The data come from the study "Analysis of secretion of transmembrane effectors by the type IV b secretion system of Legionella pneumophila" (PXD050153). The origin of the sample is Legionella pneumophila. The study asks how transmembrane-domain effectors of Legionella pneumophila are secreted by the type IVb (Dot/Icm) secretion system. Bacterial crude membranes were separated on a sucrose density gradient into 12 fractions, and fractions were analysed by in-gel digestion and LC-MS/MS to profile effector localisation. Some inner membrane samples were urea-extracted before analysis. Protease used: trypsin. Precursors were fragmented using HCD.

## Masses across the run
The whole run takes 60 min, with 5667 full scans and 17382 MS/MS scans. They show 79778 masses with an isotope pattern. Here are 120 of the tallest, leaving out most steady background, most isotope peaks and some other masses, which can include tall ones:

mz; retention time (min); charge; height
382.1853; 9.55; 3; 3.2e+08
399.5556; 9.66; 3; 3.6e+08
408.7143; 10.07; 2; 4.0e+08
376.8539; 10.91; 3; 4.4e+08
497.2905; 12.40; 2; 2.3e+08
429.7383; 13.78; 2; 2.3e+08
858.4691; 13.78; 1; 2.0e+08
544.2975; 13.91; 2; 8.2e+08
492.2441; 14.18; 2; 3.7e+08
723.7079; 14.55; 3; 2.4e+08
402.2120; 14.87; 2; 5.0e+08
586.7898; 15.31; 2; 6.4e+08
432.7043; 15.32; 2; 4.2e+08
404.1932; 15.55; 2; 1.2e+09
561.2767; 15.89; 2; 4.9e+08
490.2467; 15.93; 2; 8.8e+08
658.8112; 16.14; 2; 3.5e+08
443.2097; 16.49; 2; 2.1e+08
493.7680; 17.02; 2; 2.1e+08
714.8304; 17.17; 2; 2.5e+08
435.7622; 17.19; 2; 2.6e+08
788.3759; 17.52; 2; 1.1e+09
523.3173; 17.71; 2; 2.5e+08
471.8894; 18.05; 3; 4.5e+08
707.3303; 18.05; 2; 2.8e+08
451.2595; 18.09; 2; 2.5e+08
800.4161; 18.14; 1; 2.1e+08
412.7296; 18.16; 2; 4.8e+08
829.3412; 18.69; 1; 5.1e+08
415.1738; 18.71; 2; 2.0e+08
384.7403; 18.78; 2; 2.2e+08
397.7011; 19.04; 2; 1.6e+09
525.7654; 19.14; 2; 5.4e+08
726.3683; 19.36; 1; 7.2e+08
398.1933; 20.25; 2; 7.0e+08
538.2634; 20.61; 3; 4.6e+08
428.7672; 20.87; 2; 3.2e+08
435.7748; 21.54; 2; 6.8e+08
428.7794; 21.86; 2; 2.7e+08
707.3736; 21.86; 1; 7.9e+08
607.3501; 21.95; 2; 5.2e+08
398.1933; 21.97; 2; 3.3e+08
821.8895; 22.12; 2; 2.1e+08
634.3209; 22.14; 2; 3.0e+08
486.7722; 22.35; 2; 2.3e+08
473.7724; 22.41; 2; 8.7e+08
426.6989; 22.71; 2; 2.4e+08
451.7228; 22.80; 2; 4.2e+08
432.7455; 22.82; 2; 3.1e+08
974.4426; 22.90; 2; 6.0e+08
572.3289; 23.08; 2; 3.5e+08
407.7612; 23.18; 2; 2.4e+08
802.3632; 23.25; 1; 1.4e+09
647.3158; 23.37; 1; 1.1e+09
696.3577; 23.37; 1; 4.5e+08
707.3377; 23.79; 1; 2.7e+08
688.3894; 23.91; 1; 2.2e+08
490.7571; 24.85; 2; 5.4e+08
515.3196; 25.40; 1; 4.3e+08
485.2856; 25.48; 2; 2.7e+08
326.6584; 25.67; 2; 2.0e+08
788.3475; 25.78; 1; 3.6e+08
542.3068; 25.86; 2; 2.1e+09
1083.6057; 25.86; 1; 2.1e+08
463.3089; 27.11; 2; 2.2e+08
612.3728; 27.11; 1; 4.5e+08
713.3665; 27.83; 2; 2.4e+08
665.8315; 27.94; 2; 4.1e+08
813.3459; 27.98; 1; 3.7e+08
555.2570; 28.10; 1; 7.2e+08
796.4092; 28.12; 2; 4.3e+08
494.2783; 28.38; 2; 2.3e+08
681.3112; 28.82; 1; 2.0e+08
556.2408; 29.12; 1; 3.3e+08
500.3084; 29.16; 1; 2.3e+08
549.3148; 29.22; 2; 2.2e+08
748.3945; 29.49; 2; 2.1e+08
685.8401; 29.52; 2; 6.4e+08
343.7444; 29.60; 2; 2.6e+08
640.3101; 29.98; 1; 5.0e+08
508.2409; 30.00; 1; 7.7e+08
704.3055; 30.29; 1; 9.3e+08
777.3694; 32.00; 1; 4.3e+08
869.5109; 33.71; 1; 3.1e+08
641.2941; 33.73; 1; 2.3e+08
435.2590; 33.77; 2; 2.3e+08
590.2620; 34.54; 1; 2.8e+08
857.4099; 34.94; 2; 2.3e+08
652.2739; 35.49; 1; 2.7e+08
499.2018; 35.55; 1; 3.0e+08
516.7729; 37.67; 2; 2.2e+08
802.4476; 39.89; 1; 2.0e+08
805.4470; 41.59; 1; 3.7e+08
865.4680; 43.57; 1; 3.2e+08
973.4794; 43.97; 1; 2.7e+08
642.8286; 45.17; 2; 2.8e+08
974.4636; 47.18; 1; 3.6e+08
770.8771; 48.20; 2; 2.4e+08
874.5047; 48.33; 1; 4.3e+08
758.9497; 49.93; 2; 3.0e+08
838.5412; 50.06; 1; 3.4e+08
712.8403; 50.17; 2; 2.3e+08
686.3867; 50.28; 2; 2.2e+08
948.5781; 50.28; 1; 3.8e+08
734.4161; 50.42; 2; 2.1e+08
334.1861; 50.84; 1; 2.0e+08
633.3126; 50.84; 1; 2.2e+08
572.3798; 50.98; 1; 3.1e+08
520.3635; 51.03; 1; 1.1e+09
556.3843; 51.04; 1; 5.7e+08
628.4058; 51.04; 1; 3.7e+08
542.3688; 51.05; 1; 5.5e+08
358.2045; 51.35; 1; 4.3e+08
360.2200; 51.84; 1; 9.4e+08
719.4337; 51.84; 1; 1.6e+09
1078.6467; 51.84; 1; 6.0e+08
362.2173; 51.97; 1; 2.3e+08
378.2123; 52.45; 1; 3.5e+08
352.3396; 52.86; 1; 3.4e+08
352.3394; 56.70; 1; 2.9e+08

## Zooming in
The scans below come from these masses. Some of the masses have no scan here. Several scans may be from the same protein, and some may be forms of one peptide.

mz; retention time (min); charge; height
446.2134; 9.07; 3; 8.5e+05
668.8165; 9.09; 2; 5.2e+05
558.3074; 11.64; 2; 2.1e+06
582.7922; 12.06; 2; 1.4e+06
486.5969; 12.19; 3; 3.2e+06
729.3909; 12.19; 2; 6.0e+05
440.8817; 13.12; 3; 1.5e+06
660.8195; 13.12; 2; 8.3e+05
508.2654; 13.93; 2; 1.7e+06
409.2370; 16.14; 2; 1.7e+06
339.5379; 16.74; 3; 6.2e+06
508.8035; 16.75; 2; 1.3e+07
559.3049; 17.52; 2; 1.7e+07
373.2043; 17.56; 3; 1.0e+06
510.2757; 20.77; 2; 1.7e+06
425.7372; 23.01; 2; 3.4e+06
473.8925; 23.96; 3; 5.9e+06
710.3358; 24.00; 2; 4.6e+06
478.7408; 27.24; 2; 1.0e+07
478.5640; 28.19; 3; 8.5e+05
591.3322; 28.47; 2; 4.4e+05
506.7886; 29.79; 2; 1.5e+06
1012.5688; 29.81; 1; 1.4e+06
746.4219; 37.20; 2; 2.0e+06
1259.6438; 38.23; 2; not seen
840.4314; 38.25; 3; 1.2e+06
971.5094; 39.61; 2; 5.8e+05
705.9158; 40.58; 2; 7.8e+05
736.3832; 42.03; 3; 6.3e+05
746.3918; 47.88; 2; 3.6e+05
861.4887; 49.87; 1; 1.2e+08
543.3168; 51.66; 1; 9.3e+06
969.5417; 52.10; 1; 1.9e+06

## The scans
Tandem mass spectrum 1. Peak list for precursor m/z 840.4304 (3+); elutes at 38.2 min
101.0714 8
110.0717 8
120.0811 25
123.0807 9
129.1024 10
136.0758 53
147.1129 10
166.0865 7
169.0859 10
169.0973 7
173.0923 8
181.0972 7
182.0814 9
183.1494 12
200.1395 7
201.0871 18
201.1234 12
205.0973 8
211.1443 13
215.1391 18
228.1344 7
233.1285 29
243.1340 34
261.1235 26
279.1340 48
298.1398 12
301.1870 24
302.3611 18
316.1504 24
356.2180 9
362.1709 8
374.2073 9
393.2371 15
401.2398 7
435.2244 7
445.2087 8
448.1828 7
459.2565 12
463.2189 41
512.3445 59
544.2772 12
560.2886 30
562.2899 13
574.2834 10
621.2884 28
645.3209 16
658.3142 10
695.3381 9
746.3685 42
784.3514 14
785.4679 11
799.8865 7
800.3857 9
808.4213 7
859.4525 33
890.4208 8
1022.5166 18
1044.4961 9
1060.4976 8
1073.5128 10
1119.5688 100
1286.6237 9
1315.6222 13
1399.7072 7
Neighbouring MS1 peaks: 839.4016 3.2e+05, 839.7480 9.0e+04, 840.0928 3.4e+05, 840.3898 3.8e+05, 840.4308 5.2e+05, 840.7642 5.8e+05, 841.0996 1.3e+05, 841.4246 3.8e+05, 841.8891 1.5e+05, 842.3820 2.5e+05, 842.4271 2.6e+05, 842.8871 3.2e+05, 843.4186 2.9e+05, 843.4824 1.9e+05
Rank 1: IELSSAQQTDVNLPYITADASGPK at M+1 (very high, 99%)
Fragment annotation:
- 101.0714: imm(Q)
- 129.1024: y1-H2O+
- 136.0758: imm(Y)
- 147.1129: y1+
- 173.0923: int TA
- 183.1494: int LP-CO
- 200.1395: int NL-CO
- 201.1234: int LS
- 211.1443: int LP
- 215.1391: a2+
- 228.1344: int NL
- 233.1285: int PY-CO
- 243.1340: b2+
- 261.1235: int PY
- 279.1340: y6-NH3++
- 298.1398: int TDV-H2O
- 301.1870: y3+
- 316.1504: int TDV
- 356.2180: b3+
- 374.2073: int LPY
- 459.2565: y5+
- 560.2886: y11++
- 574.2834: y6+
- 645.3209: y7+
- 746.3685: y8+
- 859.4525: y9+
- 1022.5166: y10+
- 1073.5128: b10+
- 1119.5688: y11+
- 1286.6237: b12+
- 1399.7072: b13+

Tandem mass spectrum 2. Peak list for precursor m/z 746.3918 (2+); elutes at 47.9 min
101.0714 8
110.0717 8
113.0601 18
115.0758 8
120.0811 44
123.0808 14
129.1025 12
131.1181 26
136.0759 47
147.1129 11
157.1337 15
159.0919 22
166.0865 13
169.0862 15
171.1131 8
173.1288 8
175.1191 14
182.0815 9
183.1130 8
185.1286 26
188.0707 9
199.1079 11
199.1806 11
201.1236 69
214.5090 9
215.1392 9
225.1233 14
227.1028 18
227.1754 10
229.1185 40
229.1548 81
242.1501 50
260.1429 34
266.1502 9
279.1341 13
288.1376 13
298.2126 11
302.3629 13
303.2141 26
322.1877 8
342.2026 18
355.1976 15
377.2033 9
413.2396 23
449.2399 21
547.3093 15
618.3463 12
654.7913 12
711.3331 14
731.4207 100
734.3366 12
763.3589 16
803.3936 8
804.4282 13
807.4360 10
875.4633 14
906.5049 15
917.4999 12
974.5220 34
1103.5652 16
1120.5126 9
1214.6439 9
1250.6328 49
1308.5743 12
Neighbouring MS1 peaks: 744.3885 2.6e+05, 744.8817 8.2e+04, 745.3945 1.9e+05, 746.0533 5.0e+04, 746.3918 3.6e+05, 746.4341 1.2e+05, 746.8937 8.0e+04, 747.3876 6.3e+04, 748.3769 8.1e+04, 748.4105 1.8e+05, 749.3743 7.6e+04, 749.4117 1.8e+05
Rank 1: LQFEGWPAIQFR (very high, 99%)
Fragment annotation:
- 101.0714: imm(Q)
- 120.0811: imm(F)
- 159.0919: imm(W)
- 175.1191: y1+
- 225.1233: b2-NH3+
- 242.1501: b2+
- 322.1877: y2+
- 731.4207: y6+
- 917.4999: y7+
- 974.5220: y8+
- 1103.5652: y9+
- 1250.6328: y10+

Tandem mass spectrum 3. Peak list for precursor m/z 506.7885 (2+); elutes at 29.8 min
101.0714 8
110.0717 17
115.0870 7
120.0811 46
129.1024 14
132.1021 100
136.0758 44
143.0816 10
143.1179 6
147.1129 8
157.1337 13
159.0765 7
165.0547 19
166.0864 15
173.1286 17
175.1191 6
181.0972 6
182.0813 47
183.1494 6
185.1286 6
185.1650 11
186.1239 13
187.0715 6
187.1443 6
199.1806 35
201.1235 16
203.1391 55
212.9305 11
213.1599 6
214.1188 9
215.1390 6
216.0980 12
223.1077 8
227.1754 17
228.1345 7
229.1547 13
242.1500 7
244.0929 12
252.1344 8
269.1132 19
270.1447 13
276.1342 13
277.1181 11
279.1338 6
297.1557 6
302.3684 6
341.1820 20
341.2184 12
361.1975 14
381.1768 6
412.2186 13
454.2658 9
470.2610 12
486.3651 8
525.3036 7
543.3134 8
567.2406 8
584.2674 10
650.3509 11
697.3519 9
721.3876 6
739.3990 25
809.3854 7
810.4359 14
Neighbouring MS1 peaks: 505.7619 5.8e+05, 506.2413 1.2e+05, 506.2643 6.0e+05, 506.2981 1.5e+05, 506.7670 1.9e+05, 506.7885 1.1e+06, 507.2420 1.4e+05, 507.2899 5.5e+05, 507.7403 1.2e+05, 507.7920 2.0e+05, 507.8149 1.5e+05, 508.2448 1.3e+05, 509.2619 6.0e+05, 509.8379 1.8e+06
Rank 1: IINEPTAAAL (very high, 99%)
Fragment annotation:
- 132.1021: y1+
- 185.1286: y2-H2O+
- 199.1806: a2+
- 203.1391: y2+
- 214.1188: int AAA
- 227.1754: b2+
- 252.1344: int PTA-H2O
- 270.1447: int PTA
- 341.1820: int PTAA
- 341.2184: b3+
- 412.2186: int PTAAA
- 470.2610: b4+
- 525.3036: y6-H2O+
- 543.3134: y6+
- 650.3509: b6-H2O+
- 721.3876: b7-H2O+
- 739.3990: b7+
- 810.4359: b8+

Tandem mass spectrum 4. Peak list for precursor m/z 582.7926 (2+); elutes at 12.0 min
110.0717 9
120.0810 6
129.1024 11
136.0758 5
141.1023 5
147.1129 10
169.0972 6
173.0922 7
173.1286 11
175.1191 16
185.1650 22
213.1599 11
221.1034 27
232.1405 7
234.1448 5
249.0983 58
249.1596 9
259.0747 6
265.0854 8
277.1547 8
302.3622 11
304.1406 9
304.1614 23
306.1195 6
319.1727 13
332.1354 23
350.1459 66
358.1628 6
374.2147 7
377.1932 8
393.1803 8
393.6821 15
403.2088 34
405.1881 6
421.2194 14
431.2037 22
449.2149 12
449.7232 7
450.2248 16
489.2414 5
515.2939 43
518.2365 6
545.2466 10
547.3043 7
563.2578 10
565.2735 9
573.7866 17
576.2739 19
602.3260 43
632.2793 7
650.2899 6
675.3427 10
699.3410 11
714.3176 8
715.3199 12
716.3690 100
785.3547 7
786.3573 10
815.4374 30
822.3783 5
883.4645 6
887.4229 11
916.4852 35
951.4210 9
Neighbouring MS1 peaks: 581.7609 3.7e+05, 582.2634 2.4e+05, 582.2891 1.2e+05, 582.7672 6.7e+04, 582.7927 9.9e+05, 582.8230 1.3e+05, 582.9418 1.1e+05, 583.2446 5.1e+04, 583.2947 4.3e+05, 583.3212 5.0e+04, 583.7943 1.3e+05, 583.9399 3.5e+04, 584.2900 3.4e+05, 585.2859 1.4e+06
Rank 1: [-17.0265]-QHTVNSPVSGR (very high, 99%)
Fragment annotation:
- 110.0717: imm(H)
- 175.1191: y1+
- 221.1034: a2+
- 232.1405: y2+
- 249.0983: b2+
- 319.1727: y3+
- 332.1354: b3-H2O+
- 350.1459: b3+
- 421.2194: a4+
- 431.2037: b4-H2O+
- 449.2149: b4+
- 515.2939: y5+
- 545.2466: b5-H2O+
- 563.2578: b5+
- 573.7866: p-H2O++
- 602.3260: y6+
- 632.2793: b6-H2O+
- 650.2899: b6+
- 699.3410: y7-NH3+
- 716.3690: y7+
- 815.4374: y8+
- 916.4852: y9+

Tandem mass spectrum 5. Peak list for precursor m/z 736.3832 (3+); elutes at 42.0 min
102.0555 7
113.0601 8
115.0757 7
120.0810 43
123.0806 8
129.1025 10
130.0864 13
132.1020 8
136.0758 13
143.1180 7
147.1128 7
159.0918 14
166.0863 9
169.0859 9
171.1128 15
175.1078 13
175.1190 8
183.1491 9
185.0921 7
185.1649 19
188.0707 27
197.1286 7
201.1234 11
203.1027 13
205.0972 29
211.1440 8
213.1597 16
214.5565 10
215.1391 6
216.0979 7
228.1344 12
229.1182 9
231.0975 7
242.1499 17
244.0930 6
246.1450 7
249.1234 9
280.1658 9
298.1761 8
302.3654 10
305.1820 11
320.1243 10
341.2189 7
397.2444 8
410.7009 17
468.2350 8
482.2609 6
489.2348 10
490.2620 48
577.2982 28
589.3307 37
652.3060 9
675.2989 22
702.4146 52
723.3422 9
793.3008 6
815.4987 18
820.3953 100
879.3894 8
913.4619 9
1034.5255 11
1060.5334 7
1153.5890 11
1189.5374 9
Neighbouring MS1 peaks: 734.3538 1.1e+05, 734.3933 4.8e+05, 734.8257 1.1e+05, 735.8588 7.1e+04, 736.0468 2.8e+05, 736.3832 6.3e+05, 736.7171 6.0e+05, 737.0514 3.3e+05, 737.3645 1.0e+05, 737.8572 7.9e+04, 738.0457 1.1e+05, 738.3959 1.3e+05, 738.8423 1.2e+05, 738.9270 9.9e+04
Rank 1: TTPSIVAFTDDNEILVGQSAK at M+1 (high, 90%)
Fragment annotation:
- 102.0555: imm(E)
- 120.0810: imm(F)
- 129.1025: y1-H2O+
- 130.0864: y1-NH3+
- 147.1128: y1+
- 175.1078: a2+
- 185.0921: b2-H2O+
- 201.1234: y2-NH3+
- 203.1027: b2+
- 280.1658: int PSI-H2O
- 298.1761: int PSI
- 305.1820: y3+
- 397.2444: int PSIV
- 482.2609: b5-H2O+
- 490.2620: y5+
- 589.3307: y6+
- 702.4146: y7+
- 815.4987: y8+

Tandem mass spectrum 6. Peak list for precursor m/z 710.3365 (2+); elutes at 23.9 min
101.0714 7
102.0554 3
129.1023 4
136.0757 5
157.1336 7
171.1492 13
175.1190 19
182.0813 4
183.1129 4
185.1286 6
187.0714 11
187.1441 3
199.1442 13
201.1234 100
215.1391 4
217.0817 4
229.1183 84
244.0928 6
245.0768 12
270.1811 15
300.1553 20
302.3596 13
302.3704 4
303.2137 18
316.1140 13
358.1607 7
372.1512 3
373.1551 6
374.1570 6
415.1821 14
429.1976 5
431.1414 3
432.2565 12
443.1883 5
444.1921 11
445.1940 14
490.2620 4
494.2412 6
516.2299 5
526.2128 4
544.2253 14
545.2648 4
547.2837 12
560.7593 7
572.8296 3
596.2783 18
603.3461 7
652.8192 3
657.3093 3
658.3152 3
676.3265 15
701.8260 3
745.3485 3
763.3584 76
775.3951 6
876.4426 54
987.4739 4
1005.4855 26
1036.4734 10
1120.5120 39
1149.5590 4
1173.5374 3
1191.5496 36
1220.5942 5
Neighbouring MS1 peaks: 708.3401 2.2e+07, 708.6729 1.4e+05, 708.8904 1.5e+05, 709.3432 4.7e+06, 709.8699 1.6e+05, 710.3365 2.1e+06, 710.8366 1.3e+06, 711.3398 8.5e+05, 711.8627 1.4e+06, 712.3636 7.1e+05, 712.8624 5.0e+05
Rank 1: DLADELSEDEKR (very high, 99%)
Fragment annotation:
- 102.0554: imm(E)
- 157.1336: int LA-CO
- 175.1190: y1+
- 185.1286: int LA
- 187.0714: int AD
- 201.1234: a2+
- 217.0817: int SE
- 229.1183: b2+
- 245.0768: int DE
- 300.1553: b3+
- 303.2137: y2+
- 316.1140: int ADE
- 358.1607: int DEL
- 415.1821: b4+
- 429.1976: int LADE
- 432.2565: y3+
- 445.1940: int DELS
- 494.2412: y8-H2O++
- 516.2299: a5+
- 526.2128: b5-H2O+
- 544.2253: b5+
- 547.2837: y4+
- 560.7593: y9++
- 596.2783: y10++
- 652.8192: y11++
- 657.3093: b6+
- 658.3152: y5-H2O+
- 676.3265: y5+
- 701.8260: p-NH3++
- 745.3485: y6-H2O+
- 763.3584: y6+
- 876.4426: y7+
- 987.4739: y8-H2O+
- 1005.4855: y8+
- 1120.5120: y9+
- 1173.5374: y10-H2O+
- 1191.5496: y10+

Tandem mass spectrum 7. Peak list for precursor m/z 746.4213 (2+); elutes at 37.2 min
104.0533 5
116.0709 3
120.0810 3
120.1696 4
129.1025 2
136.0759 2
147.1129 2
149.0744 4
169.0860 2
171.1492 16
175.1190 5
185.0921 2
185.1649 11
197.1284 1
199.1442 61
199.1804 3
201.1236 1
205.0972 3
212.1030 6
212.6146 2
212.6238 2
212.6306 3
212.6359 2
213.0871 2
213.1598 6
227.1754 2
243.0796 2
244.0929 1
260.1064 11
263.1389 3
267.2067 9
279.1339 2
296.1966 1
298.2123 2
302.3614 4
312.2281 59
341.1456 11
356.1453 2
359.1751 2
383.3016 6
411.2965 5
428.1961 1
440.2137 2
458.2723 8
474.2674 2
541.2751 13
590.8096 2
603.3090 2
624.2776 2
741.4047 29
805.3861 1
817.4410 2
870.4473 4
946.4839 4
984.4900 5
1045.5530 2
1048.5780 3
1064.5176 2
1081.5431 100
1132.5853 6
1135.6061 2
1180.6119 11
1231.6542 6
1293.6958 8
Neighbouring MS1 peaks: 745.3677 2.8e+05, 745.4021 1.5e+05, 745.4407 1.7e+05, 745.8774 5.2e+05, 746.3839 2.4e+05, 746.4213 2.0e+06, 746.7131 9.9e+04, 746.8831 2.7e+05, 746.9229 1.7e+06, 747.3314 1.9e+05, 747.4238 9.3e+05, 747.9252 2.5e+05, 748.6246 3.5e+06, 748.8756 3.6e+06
Rank 1: VVIVPNEPWPSVR (very high, 99%)
Fragment annotation:
- 171.1492: a2+
- 175.1190: y1+
- 185.0921: int PS
- 185.1649: int VI-CO
- 197.1284: int VP
- 199.1442: b2+
- 212.1030: int PN
- 213.1598: int VI
- 244.0929: int NE
- 312.2281: b3+
- 341.1456: int PNE
- 383.3016: a4+
- 411.2965: b4+
- 440.2137: int VPNE
- 458.2723: y4+
- 541.2751: y9++
- 590.8096: y10++
- 624.2776: int PNEPW
- 741.4047: y6+
- 870.4473: y7+
- 984.4900: y8+
- 1064.5176: y9-NH3+
- 1081.5431: y9+
- 1180.6119: y10+
- 1293.6958: y11+

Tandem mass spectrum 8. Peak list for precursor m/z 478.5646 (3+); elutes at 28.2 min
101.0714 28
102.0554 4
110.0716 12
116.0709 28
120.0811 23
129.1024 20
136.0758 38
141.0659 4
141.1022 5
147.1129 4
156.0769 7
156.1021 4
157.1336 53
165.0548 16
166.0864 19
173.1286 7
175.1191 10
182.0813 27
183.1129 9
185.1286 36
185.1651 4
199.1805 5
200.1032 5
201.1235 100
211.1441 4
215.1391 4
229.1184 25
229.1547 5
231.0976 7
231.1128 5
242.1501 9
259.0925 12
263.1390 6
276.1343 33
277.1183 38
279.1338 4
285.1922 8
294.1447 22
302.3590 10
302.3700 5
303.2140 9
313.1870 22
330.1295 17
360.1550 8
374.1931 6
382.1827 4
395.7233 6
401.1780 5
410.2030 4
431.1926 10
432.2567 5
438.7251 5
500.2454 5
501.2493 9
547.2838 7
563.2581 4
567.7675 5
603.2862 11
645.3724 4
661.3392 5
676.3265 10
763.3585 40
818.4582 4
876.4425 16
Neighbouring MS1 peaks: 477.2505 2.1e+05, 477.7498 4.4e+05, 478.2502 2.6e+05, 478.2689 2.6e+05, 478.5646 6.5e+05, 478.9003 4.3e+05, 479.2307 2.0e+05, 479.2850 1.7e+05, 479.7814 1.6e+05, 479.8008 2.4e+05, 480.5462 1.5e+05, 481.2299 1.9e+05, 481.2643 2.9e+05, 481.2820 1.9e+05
Against scan 6, this peptide measures about 14.01 Da heavier. Shared peaks include scan 6's b2+, y1+, y2+, y3+, y4+, y5+, y6+ and y7+. Shifted by that mass, divided by the ion's charge: that scan's y9++ to 567.7675, y10++ to 603.2862.
Rank 1: DLADE[+14.0157]LSEDEKR (moderate, 80%); or DLAD[+14.0157]ELSEDEKR (very low, 10%)
Too few site-determining ions to place the modification firmly.
Fragment annotation for the first candidate:
- 102.0554: imm(E)
- 175.1191: y1+
- 201.1235: a2+
- 229.1184: b2+
- 303.2140: y2+
- 330.1295: int ADE[+14.0157]
- 382.1827: y6++
- 432.2567: y3+
- 438.7251: y7++
- 501.2493: y8-H2O++
- 547.2838: y4+
- 567.7675: y9++
- 603.2862: y10++
- 676.3265: y5+
- 763.3585: y6+
- 876.4425: y7+

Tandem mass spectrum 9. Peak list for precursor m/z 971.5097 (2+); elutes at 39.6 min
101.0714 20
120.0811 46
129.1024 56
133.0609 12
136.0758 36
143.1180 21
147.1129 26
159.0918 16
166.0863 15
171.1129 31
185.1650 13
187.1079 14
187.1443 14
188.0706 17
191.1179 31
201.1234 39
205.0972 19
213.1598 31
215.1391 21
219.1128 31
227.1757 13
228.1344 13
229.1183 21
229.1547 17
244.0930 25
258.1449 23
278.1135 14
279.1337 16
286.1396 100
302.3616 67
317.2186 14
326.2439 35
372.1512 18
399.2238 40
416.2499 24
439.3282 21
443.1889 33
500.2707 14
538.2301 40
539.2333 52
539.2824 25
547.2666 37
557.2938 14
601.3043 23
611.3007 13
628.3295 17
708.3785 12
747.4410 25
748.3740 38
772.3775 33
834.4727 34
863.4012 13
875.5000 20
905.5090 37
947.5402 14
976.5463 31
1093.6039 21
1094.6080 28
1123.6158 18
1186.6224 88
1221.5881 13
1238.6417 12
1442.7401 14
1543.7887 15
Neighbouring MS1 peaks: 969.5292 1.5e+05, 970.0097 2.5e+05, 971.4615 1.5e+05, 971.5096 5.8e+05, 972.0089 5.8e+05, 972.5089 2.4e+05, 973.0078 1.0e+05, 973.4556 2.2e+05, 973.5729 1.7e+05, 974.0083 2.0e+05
Rank 1: none found

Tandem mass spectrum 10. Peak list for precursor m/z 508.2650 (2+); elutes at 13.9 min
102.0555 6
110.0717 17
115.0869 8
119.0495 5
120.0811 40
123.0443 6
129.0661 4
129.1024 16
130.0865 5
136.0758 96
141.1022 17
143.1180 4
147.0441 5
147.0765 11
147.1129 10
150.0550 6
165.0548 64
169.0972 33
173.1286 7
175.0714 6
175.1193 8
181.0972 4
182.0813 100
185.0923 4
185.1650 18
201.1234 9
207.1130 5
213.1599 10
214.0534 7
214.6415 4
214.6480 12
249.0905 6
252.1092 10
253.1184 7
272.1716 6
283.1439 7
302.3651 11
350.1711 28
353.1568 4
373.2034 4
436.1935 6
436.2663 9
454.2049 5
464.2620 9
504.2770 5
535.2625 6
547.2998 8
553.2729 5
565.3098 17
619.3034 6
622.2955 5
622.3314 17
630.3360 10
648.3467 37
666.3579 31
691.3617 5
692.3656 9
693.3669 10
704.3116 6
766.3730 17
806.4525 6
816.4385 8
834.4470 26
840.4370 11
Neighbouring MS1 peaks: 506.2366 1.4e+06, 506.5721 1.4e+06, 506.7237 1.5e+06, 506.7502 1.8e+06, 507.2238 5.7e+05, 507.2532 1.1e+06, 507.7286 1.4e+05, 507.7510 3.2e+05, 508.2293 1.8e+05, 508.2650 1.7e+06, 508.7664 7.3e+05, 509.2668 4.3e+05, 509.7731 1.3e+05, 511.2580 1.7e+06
Rank 1: IVNHTTPAY (very high, 99%)
Fragment annotation:
- 110.0717: imm(H)
- 136.0758: imm(Y)
- 141.1022: int PA-CO
- 169.0972: int PA
- 182.0813: y1+
- 185.1650: a2+
- 213.1599: b2+
- 252.1092: int NH
- 253.1184: y2+
- 350.1711: y3+
- 353.1568: int NHT
- 373.2034: b7-H2O++
- 436.2663: a4+
- 454.2049: int NHTT
- 464.2620: b4+
- 547.2998: b5-H2O+
- 565.3098: b5+
- 648.3467: b6-H2O+
- 666.3579: b6+
- 806.4525: a8+
- 816.4385: b8-H2O+
- 834.4470: b8+

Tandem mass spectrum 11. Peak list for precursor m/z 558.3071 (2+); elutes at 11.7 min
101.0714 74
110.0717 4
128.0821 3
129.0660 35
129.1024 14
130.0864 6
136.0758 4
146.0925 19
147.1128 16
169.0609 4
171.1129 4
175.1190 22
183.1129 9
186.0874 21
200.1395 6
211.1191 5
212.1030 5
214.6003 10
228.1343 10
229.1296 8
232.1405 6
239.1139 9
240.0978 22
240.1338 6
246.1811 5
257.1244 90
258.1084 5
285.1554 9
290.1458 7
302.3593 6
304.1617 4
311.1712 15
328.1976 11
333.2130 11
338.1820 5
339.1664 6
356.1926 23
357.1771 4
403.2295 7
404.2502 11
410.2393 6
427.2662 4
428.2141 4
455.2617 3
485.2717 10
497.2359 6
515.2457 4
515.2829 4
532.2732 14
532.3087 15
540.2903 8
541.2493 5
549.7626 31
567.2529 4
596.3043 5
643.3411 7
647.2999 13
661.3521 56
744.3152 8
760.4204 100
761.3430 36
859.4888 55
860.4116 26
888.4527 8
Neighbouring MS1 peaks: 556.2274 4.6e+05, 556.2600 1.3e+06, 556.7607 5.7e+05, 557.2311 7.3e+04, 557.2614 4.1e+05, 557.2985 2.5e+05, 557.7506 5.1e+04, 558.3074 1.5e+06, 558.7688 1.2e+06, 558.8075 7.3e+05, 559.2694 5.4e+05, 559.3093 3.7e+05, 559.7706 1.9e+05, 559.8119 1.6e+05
Rank 1: AGQVVEQASVK (very high, 99%)
Fragment annotation:
- 101.0714: a2+
- 129.0660: b2+
- 129.1024: y1-H2O+
- 130.0864: y1-NH3+
- 147.1128: y1+
- 186.0874: int GQ
- 200.1395: int QV-CO
- 228.1343: int QV
- 229.1296: a3+
- 239.1139: b3-H2O+
- 240.0978: b3-NH3+
- 246.1811: y2+
- 257.1244: b3+
- 258.1084: int EQ
- 285.1554: int GQV
- 328.1976: a4+
- 333.2130: y3+
- 338.1820: b4-H2O+
- 339.1664: b4-NH3+
- 356.1926: b4+
- 357.1771: int VEQ
- 404.2502: y4+
- 427.2662: a5+
- 428.2141: int VEQA
- 455.2617: b5+
- 485.2717: y9-H2O++
- 515.2829: y5-NH3+
- 532.3087: y5+
- 643.3411: y6-H2O+
- 661.3521: y6+
- 760.4204: y7+
- 859.4888: y8+

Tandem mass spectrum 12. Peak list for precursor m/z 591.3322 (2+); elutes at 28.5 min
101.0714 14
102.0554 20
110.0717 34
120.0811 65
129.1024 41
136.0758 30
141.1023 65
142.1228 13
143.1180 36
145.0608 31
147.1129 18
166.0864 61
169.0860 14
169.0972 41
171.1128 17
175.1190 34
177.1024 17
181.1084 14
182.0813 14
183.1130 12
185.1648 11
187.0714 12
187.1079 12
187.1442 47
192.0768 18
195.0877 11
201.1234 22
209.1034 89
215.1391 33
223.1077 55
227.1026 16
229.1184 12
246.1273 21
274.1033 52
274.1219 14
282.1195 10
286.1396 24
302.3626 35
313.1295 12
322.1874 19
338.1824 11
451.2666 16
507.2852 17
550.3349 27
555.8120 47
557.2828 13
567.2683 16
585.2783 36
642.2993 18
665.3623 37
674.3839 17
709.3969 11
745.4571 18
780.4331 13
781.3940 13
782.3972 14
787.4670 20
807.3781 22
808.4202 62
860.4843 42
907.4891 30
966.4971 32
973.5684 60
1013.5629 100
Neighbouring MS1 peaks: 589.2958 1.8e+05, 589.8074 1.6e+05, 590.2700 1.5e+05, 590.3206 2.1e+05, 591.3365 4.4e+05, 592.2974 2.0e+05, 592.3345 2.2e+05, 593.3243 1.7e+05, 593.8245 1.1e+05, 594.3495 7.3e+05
Rank 1: APPQ[+0.9840]ISAEVLR (very high, 98%)
Fragment annotation:
- 102.0554: imm(E)
- 141.1023: a2+
- 169.0972: b2+
- 175.1190: y1+
- 507.2852: y9++
- 555.8120: y10++
- 674.3839: y6+
- 787.4670: y7+
- 1013.5629: y9+

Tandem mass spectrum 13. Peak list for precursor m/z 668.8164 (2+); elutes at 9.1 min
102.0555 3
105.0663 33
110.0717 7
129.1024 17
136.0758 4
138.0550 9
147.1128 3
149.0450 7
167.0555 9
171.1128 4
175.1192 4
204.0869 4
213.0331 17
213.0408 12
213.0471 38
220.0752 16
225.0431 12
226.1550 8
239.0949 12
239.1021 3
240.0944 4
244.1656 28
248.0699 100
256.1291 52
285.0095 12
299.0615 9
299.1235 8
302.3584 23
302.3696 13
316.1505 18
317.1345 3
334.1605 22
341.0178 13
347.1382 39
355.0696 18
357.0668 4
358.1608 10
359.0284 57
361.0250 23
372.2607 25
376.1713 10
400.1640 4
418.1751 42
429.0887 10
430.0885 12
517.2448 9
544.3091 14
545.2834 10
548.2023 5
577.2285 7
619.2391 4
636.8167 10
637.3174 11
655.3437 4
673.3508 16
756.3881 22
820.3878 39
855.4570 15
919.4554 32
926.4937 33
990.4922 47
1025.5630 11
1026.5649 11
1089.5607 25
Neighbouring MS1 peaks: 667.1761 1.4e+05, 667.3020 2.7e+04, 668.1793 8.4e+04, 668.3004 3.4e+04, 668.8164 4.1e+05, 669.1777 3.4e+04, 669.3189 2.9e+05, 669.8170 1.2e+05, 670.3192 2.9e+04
Rank 1: SC[+57.0215]VAVM[+15.9949]EGDKPK (very high, 99%)
Fragment annotation:
- 102.0555: imm(E)
- 129.1024: y1-H2O+
- 147.1128: y1+
- 171.1128: int VA
- 220.0752: a2+
- 226.1550: y2-H2O+
- 244.1656: y2+
- 248.0699: b2+
- 347.1382: b3+
- 372.2607: y3+
- 400.1640: b4-H2O+
- 418.1751: b4+
- 517.2448: b5+
- 544.3091: y5+
- 545.2834: y10++
- 636.8167: p-CH4SO++
- 637.3174: p-CH4SO++ iso1
- 655.3437: y6-H2O+
- 673.3508: y6+
- 756.3881: y7-CH4SO+
- 820.3878: y7+
- 855.4570: y8-CH4SO+
- 919.4554: y8+
- 926.4937: y9-CH4SO+
- 990.4922: y9+
- 1025.5630: y10-CH4SO+
- 1026.5649: y10-CH4SO+ iso1
- 1089.5607: y10+

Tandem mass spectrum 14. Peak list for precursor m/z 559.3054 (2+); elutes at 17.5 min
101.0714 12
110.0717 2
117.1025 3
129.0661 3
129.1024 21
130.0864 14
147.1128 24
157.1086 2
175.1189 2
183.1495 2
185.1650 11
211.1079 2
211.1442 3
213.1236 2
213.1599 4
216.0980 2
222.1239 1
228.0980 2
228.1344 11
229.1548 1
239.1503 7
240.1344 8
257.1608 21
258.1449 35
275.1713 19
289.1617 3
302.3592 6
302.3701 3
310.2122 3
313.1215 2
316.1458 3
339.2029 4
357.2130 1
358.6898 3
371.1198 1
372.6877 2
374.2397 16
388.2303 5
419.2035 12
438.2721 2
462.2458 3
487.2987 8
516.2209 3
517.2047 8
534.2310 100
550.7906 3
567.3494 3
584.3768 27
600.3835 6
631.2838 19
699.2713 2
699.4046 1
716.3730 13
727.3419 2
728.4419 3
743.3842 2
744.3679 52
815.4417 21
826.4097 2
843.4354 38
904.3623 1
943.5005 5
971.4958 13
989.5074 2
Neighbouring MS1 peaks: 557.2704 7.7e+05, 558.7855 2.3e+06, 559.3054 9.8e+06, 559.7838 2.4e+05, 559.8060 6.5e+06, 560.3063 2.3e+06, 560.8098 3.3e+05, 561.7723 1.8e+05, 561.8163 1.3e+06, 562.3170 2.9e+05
Rank 1: RFDDPIVQK (very high, 99%)
Fragment annotation:
- 101.0714: imm(Q)
- 129.1024: y1-H2O+
- 130.0864: y1-NH3+
- 147.1128: y1+
- 183.1495: int PI-CO
- 185.1650: int IV-CO
- 211.1442: int PI
- 213.1599: int IV
- 228.1344: int VQ
- 257.1608: y2-H2O+
- 258.1449: y2-NH3+
- 275.1713: y2+
- 310.2122: int PIV
- 316.1458: b5++
- 357.2130: y3-NH3+
- 372.6877: b6++
- 374.2397: y3+
- 419.2035: b3+
- 438.2721: int PIVQ
- 516.2209: b4-H2O+
- 517.2047: b4-NH3+
- 534.2310: b4+
- 550.7906: p-NH3++
- 567.3494: y5-NH3+
- 584.3768: y5+
- 631.2838: b5+
- 699.4046: y6+
- 716.3730: a6+
- 727.3419: b6-NH3+
- 744.3679: b6+
- 815.4417: a7+
- 826.4097: b7-NH3+
- 843.4354: b7+
- 943.5005: a8+
- 971.4958: b8+
Probably co-isolated: DGTDQLVVNR (2+, m/z 558.79): y1+ 175.1189, y2+ 289.1617, y3+ 388.2303, y4+ 487.2987, y5+ 600.3835, y6+ 728.4419

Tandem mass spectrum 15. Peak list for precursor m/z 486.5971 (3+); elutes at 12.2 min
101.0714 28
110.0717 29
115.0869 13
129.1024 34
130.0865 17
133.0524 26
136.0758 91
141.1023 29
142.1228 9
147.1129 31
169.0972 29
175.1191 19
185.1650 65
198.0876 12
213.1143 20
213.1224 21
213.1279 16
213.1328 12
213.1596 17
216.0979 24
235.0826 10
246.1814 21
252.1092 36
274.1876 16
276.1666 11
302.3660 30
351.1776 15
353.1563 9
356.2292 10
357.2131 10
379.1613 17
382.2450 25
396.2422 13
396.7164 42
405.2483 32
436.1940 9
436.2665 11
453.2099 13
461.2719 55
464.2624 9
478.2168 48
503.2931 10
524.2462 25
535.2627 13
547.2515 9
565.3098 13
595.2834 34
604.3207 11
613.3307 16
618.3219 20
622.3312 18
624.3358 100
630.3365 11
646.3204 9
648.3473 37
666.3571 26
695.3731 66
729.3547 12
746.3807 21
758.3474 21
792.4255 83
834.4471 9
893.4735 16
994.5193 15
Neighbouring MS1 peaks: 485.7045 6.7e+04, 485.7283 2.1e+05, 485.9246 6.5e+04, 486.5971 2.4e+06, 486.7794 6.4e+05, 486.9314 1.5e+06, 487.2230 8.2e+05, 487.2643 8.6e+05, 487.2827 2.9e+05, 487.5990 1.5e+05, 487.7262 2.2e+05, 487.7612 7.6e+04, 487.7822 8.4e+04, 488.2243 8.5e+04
Compared with scan 10, this peptide measures about 442.25 Da heavier. Shared peaks include scan 10's b2+, b4+, b5+, b6+ and b8+. Shifted by that mass: scan 10's y1+ to 624.3358 (y5+ here), y2+ to 695.3731 (y6+ here), y3+ to 792.4255 (y7+ here).
Rank 1: IVNHTTPAYSQVK (very high, 99%)
Fragment annotation:
- 101.0714: imm(Q)
- 110.0717: imm(H)
- 129.1024: y1-H2O+
- 130.0865: y1-NH3+
- 136.0758: imm(Y)
- 141.1023: int PA-CO
- 147.1129: y1+
- 169.0972: int PA
- 185.1650: a2+
- 198.0876: int SQ-H2O
- 213.1596: b2+
- 216.0979: int SQ
- 246.1814: y2+
- 252.1092: int NH
- 351.1776: int VNH
- 353.1563: int NHT
- 356.2292: y3-H2O+
- 357.2131: y3-NH3+
- 379.1613: int YSQ
- 396.7164: y7++
- 436.2665: a4+
- 461.2719: y4+
- 464.2624: b4+
- 547.2515: int PAYSQ
- 565.3098: b5+
- 624.3358: y5+
- 646.3204: int PAYSQV
- 648.3473: b6-H2O+
- 666.3571: b6+
- 695.3731: y6+
- 746.3807: b7-NH3+
- 792.4255: y7+
- 834.4471: b8+
- 893.4735: y8+
- 994.5193: y9+

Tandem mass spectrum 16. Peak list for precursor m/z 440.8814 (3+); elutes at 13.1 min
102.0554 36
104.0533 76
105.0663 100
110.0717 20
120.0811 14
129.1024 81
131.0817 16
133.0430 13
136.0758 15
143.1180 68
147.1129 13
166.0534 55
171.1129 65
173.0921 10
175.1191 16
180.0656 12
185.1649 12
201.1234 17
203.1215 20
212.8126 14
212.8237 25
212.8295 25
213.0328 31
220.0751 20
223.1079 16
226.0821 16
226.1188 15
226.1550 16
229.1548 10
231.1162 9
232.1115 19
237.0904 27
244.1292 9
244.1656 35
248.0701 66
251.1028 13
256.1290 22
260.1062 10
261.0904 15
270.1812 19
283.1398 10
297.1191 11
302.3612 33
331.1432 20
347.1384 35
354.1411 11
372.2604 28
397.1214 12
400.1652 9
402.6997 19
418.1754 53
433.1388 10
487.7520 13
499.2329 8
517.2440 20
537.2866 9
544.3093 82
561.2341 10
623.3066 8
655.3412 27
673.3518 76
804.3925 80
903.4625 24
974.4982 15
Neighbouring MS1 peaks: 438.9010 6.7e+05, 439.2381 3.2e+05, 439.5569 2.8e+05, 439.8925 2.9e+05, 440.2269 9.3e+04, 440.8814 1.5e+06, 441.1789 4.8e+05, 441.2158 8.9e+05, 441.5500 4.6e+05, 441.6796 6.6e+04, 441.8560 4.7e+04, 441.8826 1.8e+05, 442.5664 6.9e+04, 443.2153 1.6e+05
Compared with scan 13, this peptide measures about 16.00 Da lighter. Shared peaks include that scan's b3+, b4+, b5+, y1+, y2+, y3+, y5+ and y6+. Moved by the same mass, divided by the ion's charge: that scan's y7+ to 804.3925, y8+ to 903.4625, y9+ to 974.4982, y10++ to 537.2866.
Rank 1: SC[+57.0215]VAVMEGDKPK (very high, 99%)
Fragment annotation:
- 102.0554: imm(E)
- 104.0533: imm(M)
- 129.1024: y1-H2O+
- 133.0430: imm(C(cam))
- 143.1180: int VA-CO
- 147.1129: y1+
- 171.1129: int VA
- 203.1215: int VM-CO
- 220.0751: a2+
- 226.1550: y2-H2O+
- 231.1162: int VM
- 232.1115: int C[+57.0215]V-CO
- 244.1292: int DK
- 244.1656: y2+
- 248.0701: b2+
- 260.1062: int C[+57.0215]V
- 261.0904: int ME
- 270.1812: int VAV
- 331.1432: int C[+57.0215]VA
- 347.1384: b3+
- 372.2604: y3+
- 400.1652: b4-H2O+
- 402.6997: y7++
- 418.1754: b4+
- 433.1388: int MEGD
- 487.7520: y9++
- 499.2329: b5-H2O+
- 517.2440: b5+
- 537.2866: y10++
- 544.3093: y5+
- 655.3412: y6-H2O+
- 673.3518: y6+
- 804.3925: y7+
- 903.4625: y8+
- 974.4982: y9+

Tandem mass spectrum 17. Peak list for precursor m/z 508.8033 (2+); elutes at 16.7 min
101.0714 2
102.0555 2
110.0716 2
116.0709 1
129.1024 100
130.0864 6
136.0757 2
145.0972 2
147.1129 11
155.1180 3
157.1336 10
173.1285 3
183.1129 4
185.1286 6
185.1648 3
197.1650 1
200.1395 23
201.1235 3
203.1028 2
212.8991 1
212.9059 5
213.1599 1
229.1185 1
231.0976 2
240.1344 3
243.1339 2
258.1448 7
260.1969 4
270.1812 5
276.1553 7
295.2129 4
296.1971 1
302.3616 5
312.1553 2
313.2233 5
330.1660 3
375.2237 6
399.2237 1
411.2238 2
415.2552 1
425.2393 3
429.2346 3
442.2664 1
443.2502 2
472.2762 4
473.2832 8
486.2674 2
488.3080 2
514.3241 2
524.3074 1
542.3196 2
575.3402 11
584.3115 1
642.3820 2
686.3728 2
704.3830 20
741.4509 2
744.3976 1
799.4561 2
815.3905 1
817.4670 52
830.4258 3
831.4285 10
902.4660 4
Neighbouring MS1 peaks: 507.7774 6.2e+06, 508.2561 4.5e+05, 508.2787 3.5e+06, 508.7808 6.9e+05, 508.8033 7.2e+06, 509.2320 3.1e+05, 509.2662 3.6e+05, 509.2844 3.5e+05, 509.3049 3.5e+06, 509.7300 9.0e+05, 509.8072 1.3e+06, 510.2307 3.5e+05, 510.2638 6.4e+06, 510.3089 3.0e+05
Rank 1: AKLESLVEK (very high, 99%)
Fragment annotation:
- 102.0555: imm(E)
- 129.1024: y1-H2O+
- 130.0864: y1-NH3+
- 147.1129: y1+
- 173.1285: int SL-CO
- 183.1129: b2-NH3+
- 185.1648: int LV-CO
- 200.1395: b2+
- 201.1235: int SL
- 213.1599: int LV
- 229.1185: int VE
- 243.1339: int LE
- 258.1448: y2-H2O+
- 276.1553: y2+
- 295.2129: b3-H2O+
- 296.1971: b3-NH3+
- 312.1553: int LES-H2O
- 313.2233: b3+
- 330.1660: int LES
- 375.2237: y3+
- 425.2393: b4-NH3+
- 429.2346: int ESLV
- 442.2664: b4+
- 443.2502: int LESL
- 473.2832: y8++
- 488.3080: y4+
- 575.3402: y5+
- 642.3820: b6+
- 686.3728: y6-H2O+
- 704.3830: y6+
- 741.4509: b7+
- 799.4561: y7-H2O+
- 817.4670: y7+

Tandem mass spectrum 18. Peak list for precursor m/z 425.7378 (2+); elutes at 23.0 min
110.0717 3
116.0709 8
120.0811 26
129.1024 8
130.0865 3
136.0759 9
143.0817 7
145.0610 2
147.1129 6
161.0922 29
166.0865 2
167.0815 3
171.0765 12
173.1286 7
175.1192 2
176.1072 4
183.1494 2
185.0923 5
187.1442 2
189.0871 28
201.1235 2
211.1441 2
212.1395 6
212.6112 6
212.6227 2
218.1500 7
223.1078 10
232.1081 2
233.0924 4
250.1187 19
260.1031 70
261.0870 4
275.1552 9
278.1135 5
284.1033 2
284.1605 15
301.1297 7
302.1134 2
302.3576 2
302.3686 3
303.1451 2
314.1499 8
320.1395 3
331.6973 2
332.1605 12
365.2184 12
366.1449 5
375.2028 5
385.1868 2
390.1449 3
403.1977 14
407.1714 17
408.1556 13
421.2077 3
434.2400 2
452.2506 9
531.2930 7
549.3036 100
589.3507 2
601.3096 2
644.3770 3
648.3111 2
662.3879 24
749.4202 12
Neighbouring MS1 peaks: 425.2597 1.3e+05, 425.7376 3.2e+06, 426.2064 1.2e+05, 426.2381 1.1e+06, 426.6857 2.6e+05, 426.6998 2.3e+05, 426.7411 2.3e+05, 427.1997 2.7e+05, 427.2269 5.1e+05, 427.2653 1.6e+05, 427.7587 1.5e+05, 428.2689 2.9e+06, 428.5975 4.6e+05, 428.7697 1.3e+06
Rank 1: TSLPSFAK (very high, 99%)
Fragment annotation:
- 120.0811: imm(F)
- 129.1024: y1-H2O+
- 130.0865: y1-NH3+
- 147.1129: y1+
- 161.0922: a2+
- 167.0815: int PS-H2O
- 171.0765: b2-H2O+
- 183.1494: int LP-CO
- 185.0923: int PS
- 189.0871: b2+
- 201.1235: y2-NH3+
- 211.1441: int LP
- 218.1500: y2+
- 275.1552: y5++
- 284.1605: b3-H2O+
- 314.1499: int PSF-H2O
- 331.6973: y6++
- 332.1605: int PSF
- 365.2184: y3+
- 403.1977: int PSFA
- 434.2400: y4-H2O+
- 452.2506: y4+
- 531.2930: y5-H2O+
- 549.3036: y5+
- 644.3770: y6-H2O+
- 662.3879: y6+
- 749.4202: y7+

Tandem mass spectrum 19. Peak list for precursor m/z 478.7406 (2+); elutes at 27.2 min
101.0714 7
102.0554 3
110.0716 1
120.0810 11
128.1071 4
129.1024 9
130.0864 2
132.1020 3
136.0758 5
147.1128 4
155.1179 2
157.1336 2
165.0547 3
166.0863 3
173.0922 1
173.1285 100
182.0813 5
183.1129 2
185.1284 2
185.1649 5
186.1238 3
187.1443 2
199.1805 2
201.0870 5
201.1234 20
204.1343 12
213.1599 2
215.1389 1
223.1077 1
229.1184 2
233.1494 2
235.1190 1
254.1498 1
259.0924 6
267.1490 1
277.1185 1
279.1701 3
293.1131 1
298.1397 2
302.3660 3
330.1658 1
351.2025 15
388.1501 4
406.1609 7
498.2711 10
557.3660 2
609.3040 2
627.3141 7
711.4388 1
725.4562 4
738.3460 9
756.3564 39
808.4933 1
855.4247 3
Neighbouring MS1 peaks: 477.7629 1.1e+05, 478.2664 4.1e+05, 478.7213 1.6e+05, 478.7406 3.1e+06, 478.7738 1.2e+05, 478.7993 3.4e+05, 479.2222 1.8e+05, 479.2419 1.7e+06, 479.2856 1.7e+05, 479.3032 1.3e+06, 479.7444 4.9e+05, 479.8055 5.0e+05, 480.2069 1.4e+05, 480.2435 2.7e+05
Rank 1: TVEEFFGK (very high, 99%)
Fragment annotation:
- 102.0554: imm(E)
- 120.0810: imm(F)
- 129.1024: y1-H2O+
- 130.0864: y1-NH3+
- 147.1128: y1+
- 173.1285: a2+
- 183.1129: b2-H2O+
- 186.1238: y2-H2O+
- 201.1234: b2+
- 204.1343: y2+
- 229.1184: int VE
- 259.0924: int EE
- 277.1185: int EF
- 330.1658: b3+
- 351.2025: y3+
- 388.1501: int EEF-H2O
- 406.1609: int EEF
- 498.2711: y4+
- 609.3040: y5-H2O+
- 627.3141: y5+
- 738.3460: y6-H2O+
- 756.3564: y6+
- 855.4247: y7+

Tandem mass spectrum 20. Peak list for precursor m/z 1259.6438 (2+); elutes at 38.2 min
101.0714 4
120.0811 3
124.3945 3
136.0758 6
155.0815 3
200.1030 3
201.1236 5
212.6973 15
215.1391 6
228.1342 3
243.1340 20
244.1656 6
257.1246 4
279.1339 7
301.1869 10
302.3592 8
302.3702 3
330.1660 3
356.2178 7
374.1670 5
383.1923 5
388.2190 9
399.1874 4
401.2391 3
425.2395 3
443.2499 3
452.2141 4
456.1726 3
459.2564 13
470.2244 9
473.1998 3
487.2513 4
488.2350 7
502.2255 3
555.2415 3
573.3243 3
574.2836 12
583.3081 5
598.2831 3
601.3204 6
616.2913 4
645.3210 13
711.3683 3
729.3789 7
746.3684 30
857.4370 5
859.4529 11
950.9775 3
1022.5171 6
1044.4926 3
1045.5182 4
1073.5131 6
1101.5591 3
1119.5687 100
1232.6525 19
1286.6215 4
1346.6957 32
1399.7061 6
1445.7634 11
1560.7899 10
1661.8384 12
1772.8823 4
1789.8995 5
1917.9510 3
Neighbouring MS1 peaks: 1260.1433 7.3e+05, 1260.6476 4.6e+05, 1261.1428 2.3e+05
Rank 1: IELSSAQQTDVNLPYITADASGPK (very high, 99%)
Fragment annotation:
- 101.0714: imm(Q)
- 136.0758: imm(Y)
- 155.0815: int GP
- 200.1030: int AQ
- 201.1236: int LS
- 215.1391: a2+
- 228.1342: int NL
- 243.1340: b2+
- 244.1656: y2+
- 257.1246: int QQ
- 301.1869: y3+
- 330.1660: int ELS
- 356.2178: b3+
- 374.1670: int SSAQ
- 388.2190: y4+
- 425.2395: b4-H2O+
- 443.2499: b4+
- 459.2564: y5+
- 473.1998: int QQTD
- 573.3243: a6+
- 574.2836: y6+
- 583.3081: b6-H2O+
- 601.3204: b6+
- 645.3210: y7+
- 711.3683: b7-H2O+
- 729.3789: b7+
- 746.3684: y8+
- 857.4370: b8+
- 859.4529: y9+
- 1022.5171: y10+
- 1045.5182: a10+
- 1073.5131: b10+
- 1101.5591: y11-H2O+
- 1119.5687: y11+
- 1232.6525: y12+
- 1286.6215: b12+
- 1346.6957: y13+
- 1399.7061: b13+
- 1445.7634: y14+
- 1560.7899: y15+
- 1661.8384: y16+
- 1789.8995: y17+
- 1917.9510: y18+

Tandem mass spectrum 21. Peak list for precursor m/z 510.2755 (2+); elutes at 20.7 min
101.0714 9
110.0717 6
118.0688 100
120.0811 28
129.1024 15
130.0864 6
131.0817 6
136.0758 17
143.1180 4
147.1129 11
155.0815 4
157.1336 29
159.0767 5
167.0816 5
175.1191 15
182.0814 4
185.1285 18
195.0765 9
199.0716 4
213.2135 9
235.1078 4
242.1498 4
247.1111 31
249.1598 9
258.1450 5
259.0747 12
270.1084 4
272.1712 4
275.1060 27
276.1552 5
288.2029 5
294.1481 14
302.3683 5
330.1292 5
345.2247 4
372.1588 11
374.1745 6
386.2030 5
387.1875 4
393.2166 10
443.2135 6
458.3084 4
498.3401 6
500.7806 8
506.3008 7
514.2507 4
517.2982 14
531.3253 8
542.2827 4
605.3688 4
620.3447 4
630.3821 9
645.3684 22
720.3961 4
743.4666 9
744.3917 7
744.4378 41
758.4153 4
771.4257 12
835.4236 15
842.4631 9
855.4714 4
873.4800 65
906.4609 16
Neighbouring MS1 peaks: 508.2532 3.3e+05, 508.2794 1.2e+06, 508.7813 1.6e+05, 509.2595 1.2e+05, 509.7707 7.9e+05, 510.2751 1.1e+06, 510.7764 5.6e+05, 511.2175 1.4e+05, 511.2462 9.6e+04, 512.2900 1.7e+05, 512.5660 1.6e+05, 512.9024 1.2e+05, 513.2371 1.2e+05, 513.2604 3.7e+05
Rank 1: IADDVLVM[+15.9949]K (very high, 99%)
Fragment annotation:
- 129.1024: y1-H2O+
- 130.0864: y1-NH3+
- 147.1129: y1+
- 157.1336: a2+
- 185.1285: b2+
- 294.1481: y2+
- 393.2166: y3+
- 506.3008: y4+
- 514.2507: b5+
- 605.3688: y5+
- 720.3961: y6+
- 771.4257: y7-CH4SO+
- 835.4236: y7+
- 842.4631: y8-CH4SO+
- 906.4609: y8+

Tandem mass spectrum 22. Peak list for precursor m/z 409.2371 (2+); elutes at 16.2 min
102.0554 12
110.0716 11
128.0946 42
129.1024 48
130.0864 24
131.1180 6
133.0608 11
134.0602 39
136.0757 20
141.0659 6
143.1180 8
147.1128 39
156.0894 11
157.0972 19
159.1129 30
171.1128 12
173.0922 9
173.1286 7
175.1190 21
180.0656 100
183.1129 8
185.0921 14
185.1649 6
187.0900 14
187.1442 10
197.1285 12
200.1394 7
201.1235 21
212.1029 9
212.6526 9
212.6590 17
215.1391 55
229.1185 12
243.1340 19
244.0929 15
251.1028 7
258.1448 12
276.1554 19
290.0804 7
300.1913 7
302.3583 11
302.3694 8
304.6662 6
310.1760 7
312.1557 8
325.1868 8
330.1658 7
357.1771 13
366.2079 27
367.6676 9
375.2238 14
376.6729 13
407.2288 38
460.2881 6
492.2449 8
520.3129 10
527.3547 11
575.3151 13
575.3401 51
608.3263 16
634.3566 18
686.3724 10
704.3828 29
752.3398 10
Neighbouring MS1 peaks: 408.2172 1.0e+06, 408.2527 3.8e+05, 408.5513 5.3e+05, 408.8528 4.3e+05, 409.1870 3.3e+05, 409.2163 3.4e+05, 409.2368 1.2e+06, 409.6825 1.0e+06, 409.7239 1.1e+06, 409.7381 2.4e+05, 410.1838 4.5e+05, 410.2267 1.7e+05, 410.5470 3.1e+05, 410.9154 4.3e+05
Compared with scan 17, this peptide measures about 199.13 Da lighter. Recurring here: that scan's y1+, y2+, y3+, y5+ and y6+. Shifted by that mass: that scan's b4+ to 243.1340 (b2+ here).
Rank 1: LESLVEK (very high, 99%)
Fragment annotation:
- 102.0554: imm(E)
- 129.1024: y1-H2O+
- 130.0864: y1-NH3+
- 147.1128: y1+
- 215.1391: a2+
- 243.1340: b2+
- 258.1448: y2-H2O+
- 276.1554: y2+
- 300.1913: int SLV
- 312.1557: b3-H2O+
- 330.1658: b3+
- 375.2238: y3+
- 575.3401: y5+
- 686.3724: y6-H2O+
- 704.3828: y6+

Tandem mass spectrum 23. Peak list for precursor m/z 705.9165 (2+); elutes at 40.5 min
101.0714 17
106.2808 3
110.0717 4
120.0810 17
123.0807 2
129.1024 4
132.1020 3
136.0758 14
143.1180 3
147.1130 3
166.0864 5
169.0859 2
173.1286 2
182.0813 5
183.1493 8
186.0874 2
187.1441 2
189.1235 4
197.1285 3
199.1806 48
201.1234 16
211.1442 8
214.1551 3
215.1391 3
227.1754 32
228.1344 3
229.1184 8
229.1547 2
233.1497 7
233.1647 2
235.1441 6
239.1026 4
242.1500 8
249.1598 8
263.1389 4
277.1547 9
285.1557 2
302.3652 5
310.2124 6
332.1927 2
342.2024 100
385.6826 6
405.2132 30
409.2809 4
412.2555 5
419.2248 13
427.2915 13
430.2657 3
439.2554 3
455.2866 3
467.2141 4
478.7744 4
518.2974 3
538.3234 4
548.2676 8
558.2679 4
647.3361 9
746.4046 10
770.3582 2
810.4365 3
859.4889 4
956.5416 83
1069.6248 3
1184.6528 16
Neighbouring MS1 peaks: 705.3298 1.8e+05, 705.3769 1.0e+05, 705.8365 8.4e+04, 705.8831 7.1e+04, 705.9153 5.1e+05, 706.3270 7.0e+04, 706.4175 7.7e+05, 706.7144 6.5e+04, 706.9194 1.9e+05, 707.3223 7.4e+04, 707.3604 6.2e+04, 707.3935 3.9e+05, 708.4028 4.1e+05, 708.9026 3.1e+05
Rank 1: LIDIPIVVESGQK (very high, 99%)
Fragment annotation:
- 101.0714: imm(Q)
- 129.1024: y1-H2O+
- 147.1130: y1+
- 183.1493: int IP-CO
- 186.0874: int GQ
- 199.1806: a2+
- 201.1234: int ID-CO
- 211.1442: int IP
- 227.1754: b2+
- 229.1184: int ID
- 310.2124: int PIV
- 332.1927: y3+
- 342.2024: b3+
- 409.2809: int PIVV
- 419.2248: y4+
- 427.2915: a4+
- 439.2554: int IDIP
- 455.2866: b4+
- 478.7744: y9++
- 538.3234: int PIVVE
- 548.2676: y5+
- 647.3361: y6+
- 746.4046: y7+
- 859.4889: y8+
- 956.5416: y9+
- 1069.6248: y10+
- 1184.6528: y11+

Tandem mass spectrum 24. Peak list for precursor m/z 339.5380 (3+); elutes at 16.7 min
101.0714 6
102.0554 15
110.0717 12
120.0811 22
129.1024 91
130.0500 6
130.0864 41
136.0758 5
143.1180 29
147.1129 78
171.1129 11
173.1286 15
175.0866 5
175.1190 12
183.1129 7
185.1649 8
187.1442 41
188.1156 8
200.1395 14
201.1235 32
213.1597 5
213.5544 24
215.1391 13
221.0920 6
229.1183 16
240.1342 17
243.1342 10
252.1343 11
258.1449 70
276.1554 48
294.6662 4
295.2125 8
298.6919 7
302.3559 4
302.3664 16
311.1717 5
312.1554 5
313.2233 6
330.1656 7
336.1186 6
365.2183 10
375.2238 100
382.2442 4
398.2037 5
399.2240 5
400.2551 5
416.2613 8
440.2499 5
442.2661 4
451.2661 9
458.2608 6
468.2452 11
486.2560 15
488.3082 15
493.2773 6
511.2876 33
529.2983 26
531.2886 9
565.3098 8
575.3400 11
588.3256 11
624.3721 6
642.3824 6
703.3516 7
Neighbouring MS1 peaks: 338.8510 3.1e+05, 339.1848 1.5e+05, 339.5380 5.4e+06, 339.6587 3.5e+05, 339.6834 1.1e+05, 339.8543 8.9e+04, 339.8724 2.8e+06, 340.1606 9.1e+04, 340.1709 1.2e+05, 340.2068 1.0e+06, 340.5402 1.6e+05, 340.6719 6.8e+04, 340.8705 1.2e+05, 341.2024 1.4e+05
Same neutral mass as scan 17, in a different charge state and at about the same time. Shared peaks include scan 17's b3+, b4+, b6+, y1+, y2+, y3+, y4+ and y5+.
Rank 1: AKLESLVEK (very high, 99%)
Fragment annotation:
- 102.0554: imm(E)
- 129.1024: y1-H2O+
- 130.0864: y1-NH3+
- 147.1129: y1+
- 173.1286: int SL-CO
- 183.1129: b2-NH3+
- 185.1649: int LV-CO
- 188.1156: y3++
- 200.1395: b2+
- 201.1235: int SL
- 213.1597: int LV
- 215.1391: int LE-CO
- 229.1183: int VE
- 243.1342: int LE
- 258.1449: y2-H2O+
- 276.1554: y2+
- 295.2125: b3-H2O+
- 312.1554: int LES-H2O
- 313.2233: b3+
- 330.1656: int LES
- 375.2238: y3+
- 442.2661: b4+
- 458.2608: int KLES
- 488.3082: y4+
- 511.2876: b5-H2O+
- 529.2983: b5+
- 575.3400: y5+
- 624.3721: b6-H2O+
- 642.3824: b6+

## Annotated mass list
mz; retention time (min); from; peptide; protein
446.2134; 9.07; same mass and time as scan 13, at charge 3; SC[+57.0215]VAVM[+15.9949]EGDKPK; dnaK
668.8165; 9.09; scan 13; SC[+57.0215]VAVM[+15.9949]EGDKPK; dnaK
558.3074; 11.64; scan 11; AGQVVEQASVK; ABC-type dipeptide transporter (A0AAN5T0W8)
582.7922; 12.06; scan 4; [-17.0265]-QHTVNSPVSGR; cvaA
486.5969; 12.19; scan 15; IVNHTTPAYSQVK; lipA
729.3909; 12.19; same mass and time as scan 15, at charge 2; IVNHTTPAYSQVK; lipA
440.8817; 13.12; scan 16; SC[+57.0215]VAVMEGDKPK; dnaK
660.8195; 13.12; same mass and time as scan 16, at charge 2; SC[+57.0215]VAVMEGDKPK; dnaK
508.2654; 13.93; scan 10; IVNHTTPAY; lipA
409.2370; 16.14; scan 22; LESLVEK; dnaK
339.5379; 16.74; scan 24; AKLESLVEK; dnaK
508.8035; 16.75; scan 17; AKLESLVEK; dnaK
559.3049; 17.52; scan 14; RFDDPIVQK; dnaK
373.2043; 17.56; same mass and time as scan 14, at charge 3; RFDDPIVQK; dnaK
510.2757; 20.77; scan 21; IADDVLVM[+15.9949]K; ABC-type dipeptide transporter (A0AAN5T0W8)
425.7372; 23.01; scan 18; TSLPSFAK; ABC-type dipeptide transporter (A0AAN5T0W8)
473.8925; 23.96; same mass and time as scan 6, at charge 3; DLADELSEDEKR; dnaK
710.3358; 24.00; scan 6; DLADELSEDEKR; dnaK
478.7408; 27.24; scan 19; TVEEFFGK; dnaK
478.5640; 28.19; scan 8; DLADE[+14.0157]LSEDEKR (site uncertain); dnaK
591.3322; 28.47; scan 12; APPQ[+0.9840]ISAEVLR; dnaK
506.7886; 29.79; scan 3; IINEPTAAAL; dnaK
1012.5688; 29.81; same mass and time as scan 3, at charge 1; IINEPTAAAL; dnaK
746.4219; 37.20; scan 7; VVIVPNEPWPSVR; cvaA
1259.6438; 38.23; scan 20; IELSSAQQTDVNLPYITADASGPK; dnaK
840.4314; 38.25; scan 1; IELSSAQQTDVNLPYITADASGPK at M+1; dnaK
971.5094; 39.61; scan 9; unknown; -
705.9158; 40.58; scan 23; LIDIPIVVESGQK; lipA
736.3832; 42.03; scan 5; TTPSIVAFTDDNEILVGQSAK at M+1; dnaK
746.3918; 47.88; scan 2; LQFEGWPAIQFR; cvaA
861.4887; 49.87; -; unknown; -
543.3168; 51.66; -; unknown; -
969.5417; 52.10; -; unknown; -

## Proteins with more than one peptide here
- Scans 1, 3, 5, 6, 8, 12, 13, 14, 16, 17, 19, 20, 22 and 24: 10 peptides of Chaperone protein DnaK (dnaK, O32482). These scans cover residues 14-25, 35-55, 76-84, 111-121, 168-177, 271-294, 303-311, 352-359 and 552-563 of its 644 residues.
- Scans 2, 4 and 7: 3 peptides of HlyD family efflux transporter periplasmic adaptor subunit (cvaA, A0A378K471). These scans cover residues 57-67, 235-246 and 275-287 of its 328 residues.
- Scans 10, 15 and 23: 3 peptides of Lipoyl synthase (lipA, Q5ZXI6). These scans cover residues 4-16 and 48-60 of its 329 residues.
- Scans 11, 18 and 21: 3 peptides of ABC-type dipeptide transporter (JBJ86_09200, A0AAN5T0W8). These scans cover residues 235-245, 261-268 and 565-573 of its 606 residues.